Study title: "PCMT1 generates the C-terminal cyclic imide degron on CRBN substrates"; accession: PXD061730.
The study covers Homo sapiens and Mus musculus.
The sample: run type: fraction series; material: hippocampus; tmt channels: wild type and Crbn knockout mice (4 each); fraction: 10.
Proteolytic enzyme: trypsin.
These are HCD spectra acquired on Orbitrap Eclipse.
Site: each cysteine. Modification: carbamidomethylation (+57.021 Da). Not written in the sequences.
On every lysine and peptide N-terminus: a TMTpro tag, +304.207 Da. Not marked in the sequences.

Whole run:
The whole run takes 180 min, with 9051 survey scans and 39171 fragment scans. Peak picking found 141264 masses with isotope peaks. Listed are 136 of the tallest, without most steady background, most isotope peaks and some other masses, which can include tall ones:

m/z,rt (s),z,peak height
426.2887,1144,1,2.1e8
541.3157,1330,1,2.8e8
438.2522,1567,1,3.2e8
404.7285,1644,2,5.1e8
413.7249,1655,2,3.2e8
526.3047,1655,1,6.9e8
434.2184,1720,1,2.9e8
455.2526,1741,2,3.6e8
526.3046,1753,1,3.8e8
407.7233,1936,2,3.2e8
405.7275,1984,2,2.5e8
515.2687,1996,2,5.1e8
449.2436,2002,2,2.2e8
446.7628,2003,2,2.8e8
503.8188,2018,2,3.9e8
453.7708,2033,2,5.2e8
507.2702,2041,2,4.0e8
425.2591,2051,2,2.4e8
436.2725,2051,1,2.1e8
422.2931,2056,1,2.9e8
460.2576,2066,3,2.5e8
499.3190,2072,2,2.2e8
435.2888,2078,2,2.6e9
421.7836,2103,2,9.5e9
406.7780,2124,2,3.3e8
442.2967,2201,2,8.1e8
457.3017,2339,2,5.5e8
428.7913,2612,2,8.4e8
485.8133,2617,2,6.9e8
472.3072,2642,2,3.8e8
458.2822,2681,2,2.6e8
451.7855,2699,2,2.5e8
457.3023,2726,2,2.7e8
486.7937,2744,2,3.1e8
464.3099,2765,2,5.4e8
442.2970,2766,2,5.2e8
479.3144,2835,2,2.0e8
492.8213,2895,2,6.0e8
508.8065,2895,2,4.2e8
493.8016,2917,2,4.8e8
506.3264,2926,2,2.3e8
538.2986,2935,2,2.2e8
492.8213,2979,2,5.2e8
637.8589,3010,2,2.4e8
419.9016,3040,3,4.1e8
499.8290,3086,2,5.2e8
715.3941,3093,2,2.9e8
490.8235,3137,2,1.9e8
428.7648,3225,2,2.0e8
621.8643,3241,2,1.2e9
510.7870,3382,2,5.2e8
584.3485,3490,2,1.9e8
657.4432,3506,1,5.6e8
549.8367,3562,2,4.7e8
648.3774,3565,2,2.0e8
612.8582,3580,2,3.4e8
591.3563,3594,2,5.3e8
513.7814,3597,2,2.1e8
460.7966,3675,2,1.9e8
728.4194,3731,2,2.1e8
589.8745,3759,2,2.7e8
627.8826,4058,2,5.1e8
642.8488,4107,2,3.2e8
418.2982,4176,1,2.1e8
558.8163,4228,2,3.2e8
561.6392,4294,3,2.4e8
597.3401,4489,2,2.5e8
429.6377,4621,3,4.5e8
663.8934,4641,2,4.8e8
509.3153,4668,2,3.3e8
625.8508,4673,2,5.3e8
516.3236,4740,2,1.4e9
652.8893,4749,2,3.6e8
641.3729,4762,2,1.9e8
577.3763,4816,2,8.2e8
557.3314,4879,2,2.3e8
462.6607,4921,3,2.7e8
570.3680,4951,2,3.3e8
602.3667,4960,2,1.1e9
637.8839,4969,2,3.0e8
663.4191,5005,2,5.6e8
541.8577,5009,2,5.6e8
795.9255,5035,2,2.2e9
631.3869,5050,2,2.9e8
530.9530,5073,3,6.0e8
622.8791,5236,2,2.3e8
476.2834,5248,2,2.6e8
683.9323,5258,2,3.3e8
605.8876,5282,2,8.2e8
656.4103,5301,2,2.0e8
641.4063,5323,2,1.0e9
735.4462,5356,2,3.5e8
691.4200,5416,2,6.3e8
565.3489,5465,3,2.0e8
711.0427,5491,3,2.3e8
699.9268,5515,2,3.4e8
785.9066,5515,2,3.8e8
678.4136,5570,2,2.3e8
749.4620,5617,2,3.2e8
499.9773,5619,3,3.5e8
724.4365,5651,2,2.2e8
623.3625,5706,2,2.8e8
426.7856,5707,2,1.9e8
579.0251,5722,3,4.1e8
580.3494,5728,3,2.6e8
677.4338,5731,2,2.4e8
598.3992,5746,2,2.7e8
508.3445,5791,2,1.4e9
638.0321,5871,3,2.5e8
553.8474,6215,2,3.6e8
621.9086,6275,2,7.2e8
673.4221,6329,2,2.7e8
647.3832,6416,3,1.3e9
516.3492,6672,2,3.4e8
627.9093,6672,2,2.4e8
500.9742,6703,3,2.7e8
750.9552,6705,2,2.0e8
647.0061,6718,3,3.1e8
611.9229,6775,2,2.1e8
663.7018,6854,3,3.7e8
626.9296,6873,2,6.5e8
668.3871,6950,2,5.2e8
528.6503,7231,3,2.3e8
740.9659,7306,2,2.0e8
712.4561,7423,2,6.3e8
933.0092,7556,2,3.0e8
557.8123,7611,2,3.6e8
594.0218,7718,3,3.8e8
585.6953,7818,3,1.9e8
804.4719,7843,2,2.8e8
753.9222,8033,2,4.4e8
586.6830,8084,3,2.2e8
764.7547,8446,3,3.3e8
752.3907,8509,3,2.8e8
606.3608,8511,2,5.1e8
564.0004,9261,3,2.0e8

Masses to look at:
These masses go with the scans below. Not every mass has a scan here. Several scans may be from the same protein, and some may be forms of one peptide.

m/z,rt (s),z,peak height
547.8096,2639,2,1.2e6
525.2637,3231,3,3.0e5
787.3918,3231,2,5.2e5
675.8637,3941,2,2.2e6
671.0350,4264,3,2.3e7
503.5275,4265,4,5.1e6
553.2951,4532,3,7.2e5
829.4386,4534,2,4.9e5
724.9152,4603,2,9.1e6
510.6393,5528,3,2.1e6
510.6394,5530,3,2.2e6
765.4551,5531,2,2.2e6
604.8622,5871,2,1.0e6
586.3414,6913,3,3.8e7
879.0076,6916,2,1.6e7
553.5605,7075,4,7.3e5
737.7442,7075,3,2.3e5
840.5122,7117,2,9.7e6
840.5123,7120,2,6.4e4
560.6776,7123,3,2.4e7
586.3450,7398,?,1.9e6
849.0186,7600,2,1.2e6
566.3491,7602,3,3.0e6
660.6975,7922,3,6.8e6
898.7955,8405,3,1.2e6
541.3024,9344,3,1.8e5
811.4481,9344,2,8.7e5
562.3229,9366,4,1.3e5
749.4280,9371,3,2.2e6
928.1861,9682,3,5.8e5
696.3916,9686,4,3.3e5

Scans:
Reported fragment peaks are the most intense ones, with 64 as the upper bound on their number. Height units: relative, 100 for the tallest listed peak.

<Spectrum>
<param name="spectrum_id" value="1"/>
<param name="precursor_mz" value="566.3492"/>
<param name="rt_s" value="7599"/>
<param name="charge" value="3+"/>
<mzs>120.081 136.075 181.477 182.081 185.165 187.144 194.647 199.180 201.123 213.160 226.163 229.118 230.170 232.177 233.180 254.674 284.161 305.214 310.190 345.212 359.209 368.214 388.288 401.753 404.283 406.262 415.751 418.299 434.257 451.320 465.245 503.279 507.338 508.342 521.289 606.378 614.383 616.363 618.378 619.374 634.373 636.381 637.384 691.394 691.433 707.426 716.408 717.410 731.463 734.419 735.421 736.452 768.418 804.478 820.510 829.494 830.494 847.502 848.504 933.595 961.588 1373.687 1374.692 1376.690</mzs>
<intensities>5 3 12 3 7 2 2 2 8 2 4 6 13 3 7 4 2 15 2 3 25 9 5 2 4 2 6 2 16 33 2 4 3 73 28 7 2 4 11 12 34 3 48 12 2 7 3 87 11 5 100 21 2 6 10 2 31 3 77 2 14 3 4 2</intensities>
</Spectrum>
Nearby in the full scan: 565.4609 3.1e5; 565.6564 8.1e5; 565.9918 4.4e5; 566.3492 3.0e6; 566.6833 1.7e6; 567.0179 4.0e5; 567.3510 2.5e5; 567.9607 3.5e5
Proposed peptide: ESLTLIVEGK (99%)
Identified fragments:
y1	451.320
y1++	226.163
y2	508.342
y2++	254.674
y3	637.384
y4	736.452
b1	434.257
b2	521.289
b3	634.373
b4	735.421
b5	848.504
b6	961.588
y3-H2O	619.374
y3-H2O++	310.190
b2-H2O	503.279
b3-H2O	616.363
b4-H2O	717.410
b5-H2O	830.494
a1	406.262
a3	606.378
a4	707.426
a5	820.510
a6	933.595
internal-IV-CO	185.165
internal-SL	201.123
internal-IV	213.160
internal-VE	229.118
cleaved tag	305.214

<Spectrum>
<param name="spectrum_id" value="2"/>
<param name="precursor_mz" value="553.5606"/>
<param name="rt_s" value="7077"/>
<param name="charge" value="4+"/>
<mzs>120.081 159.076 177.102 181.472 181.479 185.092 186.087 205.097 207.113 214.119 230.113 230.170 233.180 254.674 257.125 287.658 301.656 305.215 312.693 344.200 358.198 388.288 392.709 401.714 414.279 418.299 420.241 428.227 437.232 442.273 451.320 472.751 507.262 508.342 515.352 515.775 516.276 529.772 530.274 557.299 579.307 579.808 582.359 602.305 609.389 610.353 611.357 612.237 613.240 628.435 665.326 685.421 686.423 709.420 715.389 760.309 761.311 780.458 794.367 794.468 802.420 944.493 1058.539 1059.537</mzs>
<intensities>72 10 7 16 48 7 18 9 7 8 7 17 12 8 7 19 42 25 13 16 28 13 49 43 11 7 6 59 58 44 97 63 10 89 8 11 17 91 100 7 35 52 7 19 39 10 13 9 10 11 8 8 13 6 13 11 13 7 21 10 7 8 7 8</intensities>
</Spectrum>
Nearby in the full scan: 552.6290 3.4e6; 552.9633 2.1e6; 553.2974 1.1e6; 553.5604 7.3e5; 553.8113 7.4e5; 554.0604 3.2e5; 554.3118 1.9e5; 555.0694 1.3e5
Proposed peptide: HCLSAANVIFGQTGK (99%)
Identified fragments:
y1	451.320
y2	508.342
y2++	254.674
y3	609.389
y5	794.468
b1	442.273
b2	602.305
b2++	301.656
b3	715.389
b3++	358.198
b4	802.420
b4++	401.714
b5++	437.232
b6	944.493
b6++	472.751
b7	1058.539
b7++	529.772
b8++	579.307
b4-H2O++	392.709
b5-H2O++	428.227
a1	414.279
internal-SA	159.076
internal-FG-CO	177.102
internal-AN	186.087
internal-FG	205.097
internal-NV	214.119
internal-QT	230.113
internal-AAN	257.125
F immonium	120.081
cleaved tag	305.215
b7++ 13C	530.274
b7 13C	1059.537

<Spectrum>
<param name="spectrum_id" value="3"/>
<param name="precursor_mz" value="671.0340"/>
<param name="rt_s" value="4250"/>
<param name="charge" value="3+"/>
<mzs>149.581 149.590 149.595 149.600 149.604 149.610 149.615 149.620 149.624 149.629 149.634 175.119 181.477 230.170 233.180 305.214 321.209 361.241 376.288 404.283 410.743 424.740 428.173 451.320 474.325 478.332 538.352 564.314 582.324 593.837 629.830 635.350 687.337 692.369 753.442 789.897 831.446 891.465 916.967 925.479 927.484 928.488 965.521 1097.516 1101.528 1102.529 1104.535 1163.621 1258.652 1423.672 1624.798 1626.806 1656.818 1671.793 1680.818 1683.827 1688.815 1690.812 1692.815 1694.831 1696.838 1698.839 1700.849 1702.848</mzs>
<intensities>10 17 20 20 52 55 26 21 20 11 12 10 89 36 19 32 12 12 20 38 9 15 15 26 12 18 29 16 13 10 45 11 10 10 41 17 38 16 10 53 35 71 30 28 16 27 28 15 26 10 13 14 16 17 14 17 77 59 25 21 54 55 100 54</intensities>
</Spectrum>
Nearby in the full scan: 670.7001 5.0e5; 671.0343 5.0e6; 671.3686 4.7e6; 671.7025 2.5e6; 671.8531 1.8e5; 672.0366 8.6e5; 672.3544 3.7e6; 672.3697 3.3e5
Proposed peptide: VCAGRPTPDSQSK (99%)
Identified fragments:
y1	451.320
y2	538.352
y4	753.442
y6	965.521
y8	1163.621
b1	404.283
b2	564.314
b3	635.350
b4	692.369
b5++	424.740
b9	1258.652
b9++	629.830
b5-NH3	831.446
a1	376.288
cleaved tag	305.214

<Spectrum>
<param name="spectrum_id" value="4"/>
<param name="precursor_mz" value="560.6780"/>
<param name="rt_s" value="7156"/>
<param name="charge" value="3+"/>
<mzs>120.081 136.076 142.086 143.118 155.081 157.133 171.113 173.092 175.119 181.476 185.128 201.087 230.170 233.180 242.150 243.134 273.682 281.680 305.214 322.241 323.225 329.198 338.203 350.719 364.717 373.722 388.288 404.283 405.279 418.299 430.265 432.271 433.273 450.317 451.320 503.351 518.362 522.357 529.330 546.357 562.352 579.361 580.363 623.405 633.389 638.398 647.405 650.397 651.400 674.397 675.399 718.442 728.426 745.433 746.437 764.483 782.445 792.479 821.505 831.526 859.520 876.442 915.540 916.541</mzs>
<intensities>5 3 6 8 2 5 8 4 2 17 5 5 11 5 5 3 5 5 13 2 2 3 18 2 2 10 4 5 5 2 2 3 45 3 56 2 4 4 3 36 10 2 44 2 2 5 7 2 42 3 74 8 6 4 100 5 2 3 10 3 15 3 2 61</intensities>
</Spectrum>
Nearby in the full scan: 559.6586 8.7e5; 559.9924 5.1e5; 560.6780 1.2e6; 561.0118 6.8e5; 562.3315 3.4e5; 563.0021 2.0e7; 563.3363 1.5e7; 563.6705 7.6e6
Proposed peptide: QLEALGLAEK (99%)
Identified fragments:
y1	451.320
y2	580.363
y3	651.400
y4	764.483
y5	821.505
b1	433.273
b2	546.357
b3	675.399
b4	746.437
b5	859.520
b6	916.541
y2-H2O	562.352
y2-H2O++	281.680
y3-H2O	633.389
b2-NH3	529.330
b4-H2O	728.426
a1	405.279
a2	518.362
a3	647.405
a4	718.442
a5	831.526
internal-LG-CO	143.118
internal-AL-CO	157.133
internal-LG	171.113
internal-EA-CO	173.092
internal-AL	185.128
internal-EA	201.087
internal-ALG	242.150
internal-LE	243.134
cleaved tag	305.214

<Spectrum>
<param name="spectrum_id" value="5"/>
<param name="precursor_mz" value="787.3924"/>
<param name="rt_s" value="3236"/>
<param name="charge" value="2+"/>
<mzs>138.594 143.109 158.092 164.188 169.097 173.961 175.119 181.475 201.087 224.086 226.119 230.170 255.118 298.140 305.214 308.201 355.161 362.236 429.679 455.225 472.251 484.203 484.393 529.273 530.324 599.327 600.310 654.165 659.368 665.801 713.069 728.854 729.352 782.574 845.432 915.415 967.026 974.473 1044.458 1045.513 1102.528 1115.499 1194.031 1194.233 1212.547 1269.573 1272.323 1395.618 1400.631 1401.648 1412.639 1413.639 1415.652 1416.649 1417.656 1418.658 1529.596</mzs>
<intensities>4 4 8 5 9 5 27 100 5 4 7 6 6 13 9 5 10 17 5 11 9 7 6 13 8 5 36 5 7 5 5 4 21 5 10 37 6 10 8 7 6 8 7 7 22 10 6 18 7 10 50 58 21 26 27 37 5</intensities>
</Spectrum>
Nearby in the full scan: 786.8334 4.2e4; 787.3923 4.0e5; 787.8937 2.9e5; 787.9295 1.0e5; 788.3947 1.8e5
Proposed peptide: GPAEGEEAGPAER (99%)
Identified fragments:
y1	175.119
y4	472.251
y5	529.273
y6	600.310
y7	729.352
y9	915.415
y10	1044.458
y11	1115.499
y12	1212.547
b1	362.236
b3	530.324
b4	659.368
b6	845.432
b7	974.473
b8	1045.513
b9	1102.528
y1-NH3	158.092
y4-NH3	455.225
internal-AGP	226.119
internal-PAE	298.140
internal-PAEG	355.161
internal-PAEGE	484.203
cleaved tag	305.214

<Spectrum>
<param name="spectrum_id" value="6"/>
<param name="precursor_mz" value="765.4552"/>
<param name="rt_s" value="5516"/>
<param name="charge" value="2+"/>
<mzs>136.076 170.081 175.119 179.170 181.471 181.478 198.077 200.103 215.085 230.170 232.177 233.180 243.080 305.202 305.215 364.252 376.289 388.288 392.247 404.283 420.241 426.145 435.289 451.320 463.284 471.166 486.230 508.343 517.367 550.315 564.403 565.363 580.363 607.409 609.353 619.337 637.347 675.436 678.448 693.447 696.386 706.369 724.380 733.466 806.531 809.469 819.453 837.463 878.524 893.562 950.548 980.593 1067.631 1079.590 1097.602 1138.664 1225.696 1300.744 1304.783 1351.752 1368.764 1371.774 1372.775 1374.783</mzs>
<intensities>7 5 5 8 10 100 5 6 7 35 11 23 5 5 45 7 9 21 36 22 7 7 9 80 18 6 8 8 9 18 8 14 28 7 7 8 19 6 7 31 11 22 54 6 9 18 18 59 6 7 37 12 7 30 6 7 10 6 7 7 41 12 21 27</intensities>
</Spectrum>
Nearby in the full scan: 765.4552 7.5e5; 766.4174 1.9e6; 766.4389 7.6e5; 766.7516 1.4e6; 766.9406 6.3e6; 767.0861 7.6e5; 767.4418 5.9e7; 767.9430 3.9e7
Proposed peptide: SASSSLLEK (99%)
Identified fragments:
y1	451.320
y2	580.363
y3	693.447
y4	806.531
y5	893.562
y6	980.593
y7	1067.631
y8	1138.664
b1	392.247
b2	463.284
b3	550.315
b4	637.347
b5	724.380
b6	837.463
b7	950.548
b8	1079.590
y3-H2O	675.436
b4-H2O	619.337
b5-H2O	706.369
b6-H2O	819.453
a1	364.252
a2	435.289
a4	609.353
a5	696.386
a6	809.469
cleaved tag	305.215

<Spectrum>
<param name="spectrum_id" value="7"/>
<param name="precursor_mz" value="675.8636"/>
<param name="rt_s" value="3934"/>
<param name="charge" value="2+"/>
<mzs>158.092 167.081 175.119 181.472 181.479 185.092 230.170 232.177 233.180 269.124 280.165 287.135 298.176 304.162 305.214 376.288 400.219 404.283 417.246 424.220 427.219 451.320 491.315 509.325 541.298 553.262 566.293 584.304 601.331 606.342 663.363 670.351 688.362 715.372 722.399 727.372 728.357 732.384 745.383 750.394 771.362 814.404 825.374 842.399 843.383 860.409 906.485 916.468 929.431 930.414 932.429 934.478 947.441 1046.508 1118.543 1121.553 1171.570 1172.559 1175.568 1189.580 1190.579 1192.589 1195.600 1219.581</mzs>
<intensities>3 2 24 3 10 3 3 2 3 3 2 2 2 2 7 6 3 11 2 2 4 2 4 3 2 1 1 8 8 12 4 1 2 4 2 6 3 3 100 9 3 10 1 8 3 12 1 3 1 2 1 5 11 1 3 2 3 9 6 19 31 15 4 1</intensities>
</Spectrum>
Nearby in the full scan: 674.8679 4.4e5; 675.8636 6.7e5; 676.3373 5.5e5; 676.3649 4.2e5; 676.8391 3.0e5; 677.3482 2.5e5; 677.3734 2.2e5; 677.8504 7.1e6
Proposed peptide: VSN[Deamidated]GSPSLER (99%)
Identified fragments:
y1	175.119
y2	304.162
y3	417.246
y5	601.331
y6	688.362
y7	745.383
y8	860.409
y9	947.441
b1	404.283
b2	491.315
b3	606.342
b4	663.363
b5	750.394
b7	934.478
y1-NH3	158.092
y2-NH3	287.135
y3-NH3	400.219
y5-NH3	584.304
y6-H2O	670.351
y7-H2O	727.372
y7-NH3	728.357
y8-H2O	842.399
y8-NH3	843.383
y9-H2O	929.431
y9-NH3	930.414
b5-H2O	732.384
b7-H2O	916.468
a1	376.288
a5	722.399
a7	906.485
internal-SP-H2O	167.081
internal-SP	185.092
internal-PSL-H2O	280.165
internal-PSL	298.176
internal-PSLE	427.219
cleaved tag	305.214

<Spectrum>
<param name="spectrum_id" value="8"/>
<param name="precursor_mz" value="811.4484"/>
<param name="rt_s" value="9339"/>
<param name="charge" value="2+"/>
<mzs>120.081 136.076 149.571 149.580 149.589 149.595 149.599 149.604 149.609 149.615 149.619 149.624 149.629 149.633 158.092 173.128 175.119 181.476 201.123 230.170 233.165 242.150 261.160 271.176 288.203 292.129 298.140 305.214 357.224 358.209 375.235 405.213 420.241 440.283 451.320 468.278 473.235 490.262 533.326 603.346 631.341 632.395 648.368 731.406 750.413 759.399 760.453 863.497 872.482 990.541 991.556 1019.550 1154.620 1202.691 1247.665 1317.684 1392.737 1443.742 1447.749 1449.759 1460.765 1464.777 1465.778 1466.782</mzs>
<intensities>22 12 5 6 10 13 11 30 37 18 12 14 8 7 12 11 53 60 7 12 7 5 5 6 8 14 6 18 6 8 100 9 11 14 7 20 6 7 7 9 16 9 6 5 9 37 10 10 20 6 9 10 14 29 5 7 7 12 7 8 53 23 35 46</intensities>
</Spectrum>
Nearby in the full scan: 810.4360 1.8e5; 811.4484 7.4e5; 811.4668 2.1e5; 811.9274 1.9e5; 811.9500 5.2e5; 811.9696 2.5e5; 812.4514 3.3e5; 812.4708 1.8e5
Proposed peptide: YYQLFLDSLR (99%)
Identified fragments:
y1	175.119
y2	288.203
y3	375.235
y4	490.262
y5	603.346
y6	750.413
y7	863.497
y8	991.556
y9	1154.620
b1	468.278
b2	631.341
b3	759.399
b4	872.482
b5	1019.550
b7	1247.665
y1-NH3	158.092
y2-NH3	271.176
y3-H2O	357.224
y3-NH3	358.209
y4-NH3	473.235
a1	440.283
a3	731.406
internal-SL-CO	173.128
internal-SL	201.123
internal-LF-CO	233.165
internal-QL	242.150
internal-LF	261.160
internal-YQ	292.129
internal-YQL	405.213
F immonium	120.081
Y immonium	136.076
cleaved tag	305.214

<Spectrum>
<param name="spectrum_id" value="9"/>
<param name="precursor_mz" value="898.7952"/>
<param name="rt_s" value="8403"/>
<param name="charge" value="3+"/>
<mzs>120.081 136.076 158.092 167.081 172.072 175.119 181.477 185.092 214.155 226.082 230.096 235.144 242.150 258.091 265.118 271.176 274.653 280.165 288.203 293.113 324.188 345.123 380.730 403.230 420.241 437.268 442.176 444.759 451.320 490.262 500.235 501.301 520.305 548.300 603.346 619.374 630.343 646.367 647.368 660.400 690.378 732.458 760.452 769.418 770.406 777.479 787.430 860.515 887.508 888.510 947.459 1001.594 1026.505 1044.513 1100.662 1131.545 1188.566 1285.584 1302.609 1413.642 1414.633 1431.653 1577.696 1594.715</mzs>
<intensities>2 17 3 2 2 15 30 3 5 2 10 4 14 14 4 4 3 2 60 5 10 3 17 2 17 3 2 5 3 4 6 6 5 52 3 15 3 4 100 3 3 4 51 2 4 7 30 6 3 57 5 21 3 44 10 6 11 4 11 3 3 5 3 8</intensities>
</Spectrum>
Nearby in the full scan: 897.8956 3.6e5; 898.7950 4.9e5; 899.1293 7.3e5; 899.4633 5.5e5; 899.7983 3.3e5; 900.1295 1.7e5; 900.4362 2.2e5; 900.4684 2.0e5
Proposed peptide: DQVLQLVYENGSPCPSLSDLR (99%)
Identified fragments:
y1	175.119
y2	288.203
y3	403.230
y4	490.262
y5	603.346
y6	690.378
y7	787.430
y8	947.459
y9	1044.513
y10	1131.545
y11	1188.566
y12	1302.609
y13	1431.653
y14	1594.715
b1	420.241
b2	548.300
b3	647.368
b4	760.452
b5	888.510
b6	1001.594
b7	1100.662
y1-NH3	158.092
y2-NH3	271.176
y7-H2O	769.418
y7-NH3	770.406
y9-H2O	1026.505
y12-NH3	1285.584
y13-H2O	1413.642
y13-NH3	1414.633
y14-NH3	1577.696
b3-NH3	630.343
a2	520.305
a3	619.374
a4	732.458
a5	860.515
internal-SP-H2O	167.081
internal-NG	172.072
internal-SP	185.092
internal-LQ-CO	214.155
internal-PC-CO	230.096
internal-LQ	242.150
internal-PC	258.091
internal-YE-CO	265.118
internal-YE	293.113
internal-SPC	345.123
internal-SPCP	442.176
internal-PSLSD	500.235
Y immonium	136.076

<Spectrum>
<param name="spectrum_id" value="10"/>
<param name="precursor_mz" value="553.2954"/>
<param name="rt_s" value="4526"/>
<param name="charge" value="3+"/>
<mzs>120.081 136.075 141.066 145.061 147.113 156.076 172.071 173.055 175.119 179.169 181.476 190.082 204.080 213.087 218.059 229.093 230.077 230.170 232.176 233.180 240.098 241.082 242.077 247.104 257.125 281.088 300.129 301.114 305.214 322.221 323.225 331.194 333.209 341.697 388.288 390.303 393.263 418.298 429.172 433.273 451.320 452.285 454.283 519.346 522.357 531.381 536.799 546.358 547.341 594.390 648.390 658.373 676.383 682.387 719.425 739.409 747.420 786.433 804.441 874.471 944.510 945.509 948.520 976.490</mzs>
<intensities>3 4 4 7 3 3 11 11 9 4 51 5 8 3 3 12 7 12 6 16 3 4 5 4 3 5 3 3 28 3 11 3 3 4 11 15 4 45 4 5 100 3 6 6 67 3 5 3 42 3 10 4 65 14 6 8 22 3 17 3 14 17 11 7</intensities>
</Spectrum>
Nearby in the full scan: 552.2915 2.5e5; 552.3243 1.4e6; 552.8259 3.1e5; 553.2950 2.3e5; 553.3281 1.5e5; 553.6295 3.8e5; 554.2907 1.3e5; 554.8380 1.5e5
Proposed peptide: LEEAGDGCAK (99%)
Identified fragments:
y1	451.320
y2	522.357
y3	682.387
y3++	341.697
y4	739.409
b1	418.298
b2	547.341
b3	676.383
b4	747.420
b5	804.441
b7	976.490
b3-H2O	658.373
b5-H2O	786.433
a1	390.303
a2	519.346
a3	648.390
a4	719.425
internal-GD-CO	145.061
internal-GD	173.055
internal-GC	218.059
internal-GDG	230.077
internal-AGDG	301.114
cleaved tag	305.214

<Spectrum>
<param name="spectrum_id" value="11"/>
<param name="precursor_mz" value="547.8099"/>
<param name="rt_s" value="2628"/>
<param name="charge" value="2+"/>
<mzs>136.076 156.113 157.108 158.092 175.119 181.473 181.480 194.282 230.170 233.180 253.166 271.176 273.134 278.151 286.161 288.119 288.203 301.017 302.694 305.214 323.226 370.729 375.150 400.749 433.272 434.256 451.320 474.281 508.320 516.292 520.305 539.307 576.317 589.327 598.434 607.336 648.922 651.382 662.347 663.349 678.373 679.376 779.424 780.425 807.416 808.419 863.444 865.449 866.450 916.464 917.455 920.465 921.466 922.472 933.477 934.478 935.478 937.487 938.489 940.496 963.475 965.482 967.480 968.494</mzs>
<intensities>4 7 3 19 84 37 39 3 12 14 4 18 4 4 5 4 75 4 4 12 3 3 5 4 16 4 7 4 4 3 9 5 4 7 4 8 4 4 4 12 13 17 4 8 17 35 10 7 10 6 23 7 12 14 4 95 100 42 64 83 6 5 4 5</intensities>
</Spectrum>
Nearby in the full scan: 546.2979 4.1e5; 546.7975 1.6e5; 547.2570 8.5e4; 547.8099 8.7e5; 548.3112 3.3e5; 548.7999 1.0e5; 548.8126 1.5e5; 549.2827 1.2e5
Proposed peptide: QSSAELR (98%)
Identified fragments:
y1	175.119
y2	288.203
y6	662.347
b1	433.272
b2	520.305
b3	607.336
b4	678.373
b5	807.416
y1-H2O	157.108
y1-NH3	158.092
y2-NH3	271.176
b3-H2O	589.327
a5	779.424
internal-SAE	288.119
internal-SSAE	375.150
cleaved tag	305.214

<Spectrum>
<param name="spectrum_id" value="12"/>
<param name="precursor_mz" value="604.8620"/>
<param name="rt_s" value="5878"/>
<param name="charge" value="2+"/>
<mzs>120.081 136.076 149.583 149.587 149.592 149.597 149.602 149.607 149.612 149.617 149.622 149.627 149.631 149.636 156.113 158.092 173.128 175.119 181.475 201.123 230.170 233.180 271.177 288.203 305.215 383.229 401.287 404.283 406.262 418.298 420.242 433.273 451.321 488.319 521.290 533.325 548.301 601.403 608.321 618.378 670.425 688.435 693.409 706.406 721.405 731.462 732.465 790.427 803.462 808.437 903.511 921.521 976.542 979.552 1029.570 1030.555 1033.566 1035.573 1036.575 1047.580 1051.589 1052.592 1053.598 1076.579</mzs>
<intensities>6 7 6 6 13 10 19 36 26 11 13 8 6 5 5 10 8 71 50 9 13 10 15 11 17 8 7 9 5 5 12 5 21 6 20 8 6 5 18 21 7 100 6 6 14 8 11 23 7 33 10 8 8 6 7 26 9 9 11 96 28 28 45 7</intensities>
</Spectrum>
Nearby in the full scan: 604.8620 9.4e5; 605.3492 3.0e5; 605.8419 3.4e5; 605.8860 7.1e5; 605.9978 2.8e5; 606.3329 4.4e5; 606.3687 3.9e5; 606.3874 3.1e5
Proposed peptide: TSDSLLLR (50%); or TDSSLLLR (30%); or TSDLSLLR (10%)
Identified fragments (top candidate):
y1	175.119
y2	288.203
y3	401.287
y5	601.403
y7	803.462
b1	406.262
b3	608.321
b5	808.437
b6	921.521
y1-NH3	158.092
y2-NH3	271.177
b5-H2O	790.427
b6-H2O	903.511
cleaved tag	305.215

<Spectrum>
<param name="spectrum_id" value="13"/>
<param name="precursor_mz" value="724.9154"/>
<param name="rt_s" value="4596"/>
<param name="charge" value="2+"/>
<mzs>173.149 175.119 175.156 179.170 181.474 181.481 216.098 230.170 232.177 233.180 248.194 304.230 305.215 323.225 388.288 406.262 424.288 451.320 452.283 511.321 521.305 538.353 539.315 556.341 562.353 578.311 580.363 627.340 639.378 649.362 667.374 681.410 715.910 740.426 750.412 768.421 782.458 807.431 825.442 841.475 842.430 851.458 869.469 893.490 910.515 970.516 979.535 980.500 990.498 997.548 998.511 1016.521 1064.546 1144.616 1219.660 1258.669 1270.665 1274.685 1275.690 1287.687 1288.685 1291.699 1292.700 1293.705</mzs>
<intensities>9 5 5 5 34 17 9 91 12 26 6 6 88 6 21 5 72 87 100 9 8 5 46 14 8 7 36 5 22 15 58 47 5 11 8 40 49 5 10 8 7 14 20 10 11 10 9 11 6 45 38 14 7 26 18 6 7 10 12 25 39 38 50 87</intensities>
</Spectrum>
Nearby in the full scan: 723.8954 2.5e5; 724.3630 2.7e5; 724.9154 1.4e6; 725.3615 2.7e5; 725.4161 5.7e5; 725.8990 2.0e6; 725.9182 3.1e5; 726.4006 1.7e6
Proposed peptide: FSQTTEK (99%)
Identified fragments:
y1	451.320
y2	580.363
y3	681.410
y4	782.458
y5	910.515
y6	997.548
b1	452.283
b2	539.315
b3	667.374
b4	768.421
b5	869.469
b6	998.511
y2-H2O	562.353
y5-NH3	893.490
y6-H2O	979.535
b2-H2O	521.305
b3-H2O	649.362
b4-H2O	750.412
b5-H2O	851.458
b6-H2O	980.500
a1	424.288
a2	511.321
a3	639.378
a4	740.426
a5	841.475
a6	970.516
p-H2O++	715.910
internal-SQ	216.098
cleaved tag	305.215

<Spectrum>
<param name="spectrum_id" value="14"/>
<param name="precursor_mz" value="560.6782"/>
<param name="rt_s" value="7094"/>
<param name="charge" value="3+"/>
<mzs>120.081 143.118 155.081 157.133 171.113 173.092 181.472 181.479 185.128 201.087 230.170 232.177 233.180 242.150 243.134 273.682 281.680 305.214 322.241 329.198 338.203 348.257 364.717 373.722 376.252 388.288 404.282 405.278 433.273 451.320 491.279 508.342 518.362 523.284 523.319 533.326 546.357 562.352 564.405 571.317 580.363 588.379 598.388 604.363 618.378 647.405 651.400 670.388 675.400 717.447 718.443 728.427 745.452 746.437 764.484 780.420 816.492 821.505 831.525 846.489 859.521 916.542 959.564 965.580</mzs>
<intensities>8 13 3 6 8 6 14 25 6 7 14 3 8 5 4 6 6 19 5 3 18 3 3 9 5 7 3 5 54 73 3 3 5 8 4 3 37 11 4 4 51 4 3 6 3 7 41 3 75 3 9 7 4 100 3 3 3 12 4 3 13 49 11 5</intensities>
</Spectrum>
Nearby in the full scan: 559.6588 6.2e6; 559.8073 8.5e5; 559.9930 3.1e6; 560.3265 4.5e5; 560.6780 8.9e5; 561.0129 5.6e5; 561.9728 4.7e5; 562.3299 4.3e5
Same precursor as scan 4. The peaks in common include scan 4's b4, b5, b6, y1, y2, y3, y4 and y5.
Proposed peptide: QLEALGLAEK (99%)
Identified fragments:
y1	451.320
y2	580.363
y3	651.400
y4	764.484
y5	821.505
b1	433.273
b2	546.357
b3	675.400
b4	746.437
b5	859.521
b6	916.542
y2-H2O	562.352
y2-H2O++	281.680
b4-H2O	728.427
a1	405.278
a2	518.362
a3	647.405
a4	718.443
a5	831.525
internal-LG-CO	143.118
internal-AL-CO	157.133
internal-LG	171.113
internal-EA-CO	173.092
internal-AL	185.128
internal-EA	201.087
internal-ALG	242.150
internal-LE	243.134
cleaved tag	305.214

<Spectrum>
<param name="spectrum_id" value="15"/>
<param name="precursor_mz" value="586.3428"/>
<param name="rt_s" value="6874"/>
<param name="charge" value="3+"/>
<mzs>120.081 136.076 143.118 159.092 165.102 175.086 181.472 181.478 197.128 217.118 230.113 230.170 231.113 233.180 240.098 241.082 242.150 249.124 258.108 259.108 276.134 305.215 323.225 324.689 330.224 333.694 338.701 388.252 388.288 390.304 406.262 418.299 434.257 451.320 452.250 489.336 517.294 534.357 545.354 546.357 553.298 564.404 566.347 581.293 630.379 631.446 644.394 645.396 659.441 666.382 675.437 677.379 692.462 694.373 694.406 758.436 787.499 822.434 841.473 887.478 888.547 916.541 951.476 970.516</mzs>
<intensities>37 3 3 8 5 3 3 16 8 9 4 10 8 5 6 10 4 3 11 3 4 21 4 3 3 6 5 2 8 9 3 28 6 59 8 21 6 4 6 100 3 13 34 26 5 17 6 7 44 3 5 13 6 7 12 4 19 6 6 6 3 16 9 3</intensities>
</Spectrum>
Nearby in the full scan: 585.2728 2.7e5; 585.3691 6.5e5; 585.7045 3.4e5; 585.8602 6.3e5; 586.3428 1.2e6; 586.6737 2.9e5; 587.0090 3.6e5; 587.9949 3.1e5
Proposed peptide: LAGIQEFQDK (99%)
Identified fragments:
y1	451.320
y2	566.347
y3	694.406
y4	841.473
y5	970.516
b1	418.299
b2	489.336
b3	546.357
b4	659.441
b5	787.499
b6	916.541
y3-NH3	677.379
y3-H2O++	338.701
a1	390.304
a4	631.446
a6	888.547
internal-QE-CO	230.113
internal-QE-H2O	240.098
internal-IQ	242.150
internal-QE	258.108
internal-FQ	276.134
F immonium	120.081
cleaved tag	305.215
Likely co-fragmented peptide: M[Oxidation]ELQEIQLK, charge 3, m/z 586.01; its peaks: y2 564.404, b2 581.293, y3 692.462, b3 694.373, b4 822.434, b5 951.476

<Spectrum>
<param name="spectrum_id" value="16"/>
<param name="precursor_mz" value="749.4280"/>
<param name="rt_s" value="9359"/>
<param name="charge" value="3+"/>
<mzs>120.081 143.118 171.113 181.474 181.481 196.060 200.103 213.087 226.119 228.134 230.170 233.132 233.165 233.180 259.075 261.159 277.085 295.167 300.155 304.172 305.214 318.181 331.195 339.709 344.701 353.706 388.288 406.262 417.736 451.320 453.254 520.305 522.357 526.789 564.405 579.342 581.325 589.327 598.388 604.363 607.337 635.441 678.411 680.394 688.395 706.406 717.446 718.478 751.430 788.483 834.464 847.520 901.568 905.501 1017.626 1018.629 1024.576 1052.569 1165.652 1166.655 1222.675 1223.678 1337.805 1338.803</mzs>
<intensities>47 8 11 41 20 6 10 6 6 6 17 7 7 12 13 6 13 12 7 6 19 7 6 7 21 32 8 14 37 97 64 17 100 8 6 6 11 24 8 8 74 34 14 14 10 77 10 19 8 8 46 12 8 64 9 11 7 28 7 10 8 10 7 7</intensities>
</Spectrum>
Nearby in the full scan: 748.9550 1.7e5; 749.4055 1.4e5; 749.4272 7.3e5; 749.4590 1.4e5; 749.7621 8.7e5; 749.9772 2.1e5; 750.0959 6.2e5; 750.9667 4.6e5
Proposed peptide: TNSVQAFLGLEM[Oxidation]LAK (99%)
Identified fragments:
y1	451.320
y2	522.357
y3	635.441
b1	406.262
b2	520.305
b3	607.337
b4	706.406
b5	834.464
b6	905.501
b7	1052.569
b8	1165.652
b9	1222.675
y4-CH4SO	718.478
y5-CH4SO	847.520
y7-CH4SO	1017.626
b3-H2O	589.327
b4-H2O	688.395
a3	579.342
a4	678.411
a7	1024.576
internal-LG-CO	143.118
internal-LG	171.113
internal-QA	200.103
internal-VQ	228.134
internal-FL-CO	233.165
internal-EM[Oxidation]-H2O	259.075
internal-FL	261.159
internal-EM[Oxidation]	277.085
internal-GLE	300.155
internal-FLG	318.181
F immonium	120.081
cleaved tag	305.214
y7-CH4SO 13C	1018.629
b9 13C	1223.678

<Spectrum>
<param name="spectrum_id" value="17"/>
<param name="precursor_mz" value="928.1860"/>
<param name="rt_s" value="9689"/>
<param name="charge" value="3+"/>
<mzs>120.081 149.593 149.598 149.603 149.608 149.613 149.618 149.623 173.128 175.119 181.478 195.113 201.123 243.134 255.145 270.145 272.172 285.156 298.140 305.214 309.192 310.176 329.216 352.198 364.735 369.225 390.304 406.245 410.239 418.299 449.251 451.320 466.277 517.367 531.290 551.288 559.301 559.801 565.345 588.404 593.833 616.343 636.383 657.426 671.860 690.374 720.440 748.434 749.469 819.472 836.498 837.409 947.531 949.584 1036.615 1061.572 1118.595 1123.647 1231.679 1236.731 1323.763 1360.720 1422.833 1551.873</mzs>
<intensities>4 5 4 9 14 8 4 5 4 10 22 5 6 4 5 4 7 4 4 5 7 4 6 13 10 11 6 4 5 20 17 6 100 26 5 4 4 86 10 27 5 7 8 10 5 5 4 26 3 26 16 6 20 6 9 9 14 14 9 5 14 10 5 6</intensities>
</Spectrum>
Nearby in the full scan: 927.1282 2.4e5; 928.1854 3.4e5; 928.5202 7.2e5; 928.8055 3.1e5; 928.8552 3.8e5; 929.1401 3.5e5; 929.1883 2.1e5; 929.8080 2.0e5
Proposed peptide: LVACAQNGLEVSLSSLSLAVPPPR (99%)
Identified fragments:
y1	175.119
y2	272.172
y3	369.225
y4	466.277
y5	565.345
y6	636.383
y7	749.469
y8	836.498
y9	949.584
y10	1036.615
y11	1123.647
y12	1236.731
y13	1323.763
y14	1422.833
y15	1551.873
b1	418.299
b2	517.367
b3	588.404
b4	748.434
b5	819.472
b6	947.531
b7	1061.572
b8	1118.595
b9	1231.679
b10	1360.720
y2-NH3	255.145
y3-NH3	352.198
y4-NH3	449.251
y8-NH3++	410.239
a1	390.304
a4	720.440
internal-SL-CO	173.128
internal-PP	195.113
internal-SL	201.123
internal-LE	243.134
internal-NGL	285.156
cleaved tag	305.214

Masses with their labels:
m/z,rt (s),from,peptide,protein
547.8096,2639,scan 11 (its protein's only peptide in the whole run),QSSAELR,Polr2m (rests on one peptide)
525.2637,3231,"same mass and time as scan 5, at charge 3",GPAEGEEAGPAER,Ppp1r12c
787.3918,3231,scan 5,GPAEGEEAGPAER,Ppp1r12c
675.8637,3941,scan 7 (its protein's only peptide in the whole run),VSN[Deamidated]GSPSLER,Cdkn1b (rests on one peptide)
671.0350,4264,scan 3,VCAGRPTPDSQSK,Synj1
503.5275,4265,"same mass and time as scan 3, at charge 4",VCAGRPTPDSQSK,Synj1
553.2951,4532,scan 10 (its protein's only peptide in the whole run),LEEAGDGCAK,Add1 (or a close relative) (rests on one peptide)
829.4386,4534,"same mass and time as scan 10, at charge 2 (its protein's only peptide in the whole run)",LEEAGDGCAK,Add1 (or a close relative) (rests on one peptide)
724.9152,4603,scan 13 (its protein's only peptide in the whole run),FSQTTEK,Slc39a6 (rests on one peptide)
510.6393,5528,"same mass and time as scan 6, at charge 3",SASSSLLEK,Ppp1r12c
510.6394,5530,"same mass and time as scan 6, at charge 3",SASSSLLEK,Ppp1r12c
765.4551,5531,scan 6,SASSSLLEK,Ppp1r12c
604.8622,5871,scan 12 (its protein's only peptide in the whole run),TSDSLLLR (uncertain),"TNXB, if the peptide is right (rests on one peptide)"
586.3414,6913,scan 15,LAGIQEFQDK,Synj1
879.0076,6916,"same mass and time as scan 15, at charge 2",LAGIQEFQDK,Synj1
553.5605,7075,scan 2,HCLSAANVIFGQTGK,Kifbp
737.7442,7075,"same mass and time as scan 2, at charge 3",HCLSAANVIFGQTGK,Kifbp
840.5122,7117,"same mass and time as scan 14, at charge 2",QLEALGLAEK,Synj1
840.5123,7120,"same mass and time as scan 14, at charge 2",QLEALGLAEK,Synj1
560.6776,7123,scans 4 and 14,QLEALGLAEK,Synj1
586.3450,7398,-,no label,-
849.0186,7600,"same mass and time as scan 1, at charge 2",ESLTLIVEGK,Alcam
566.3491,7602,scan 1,ESLTLIVEGK,Alcam
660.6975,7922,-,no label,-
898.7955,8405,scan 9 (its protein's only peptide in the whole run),DQVLQLVYENGSPCPSLSDLR,Igf2r (rests on one peptide)
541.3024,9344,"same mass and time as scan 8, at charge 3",YYQLFLDSLR,Kifbp
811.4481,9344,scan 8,YYQLFLDSLR,Kifbp
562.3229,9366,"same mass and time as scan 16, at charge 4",TNSVQAFLGLEM[Oxidation]LAK,Synj1
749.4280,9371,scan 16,TNSVQAFLGLEM[Oxidation]LAK,Synj1
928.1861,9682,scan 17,LVACAQNGLEVSLSSLSLAVPPPR,Eps15
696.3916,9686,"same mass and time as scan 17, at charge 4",LVACAQNGLEVSLSSLSLAVPPPR,Eps15

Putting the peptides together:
- Scans 2 and 8: 2 peptides of KIF-binding protein (Kifbp, Q6ZPU9). These scans cover residues 267-281 and 512-521 of its 617 residues.
- Scans 3, 4, 14, 15 and 16: 4 peptides of Synaptojanin-1 (Synj1, Q8CHC4). These scans cover residues 390-414, 568-577 and 1211-1223 of its 1574 residues.
- Scans 5 and 6: 2 peptides of Protein phosphatase 1 regulatory subunit 12C (Ppp1r12c, Q3UMT1). These scans cover residues 452-460 and 634-646 of its 782 residues.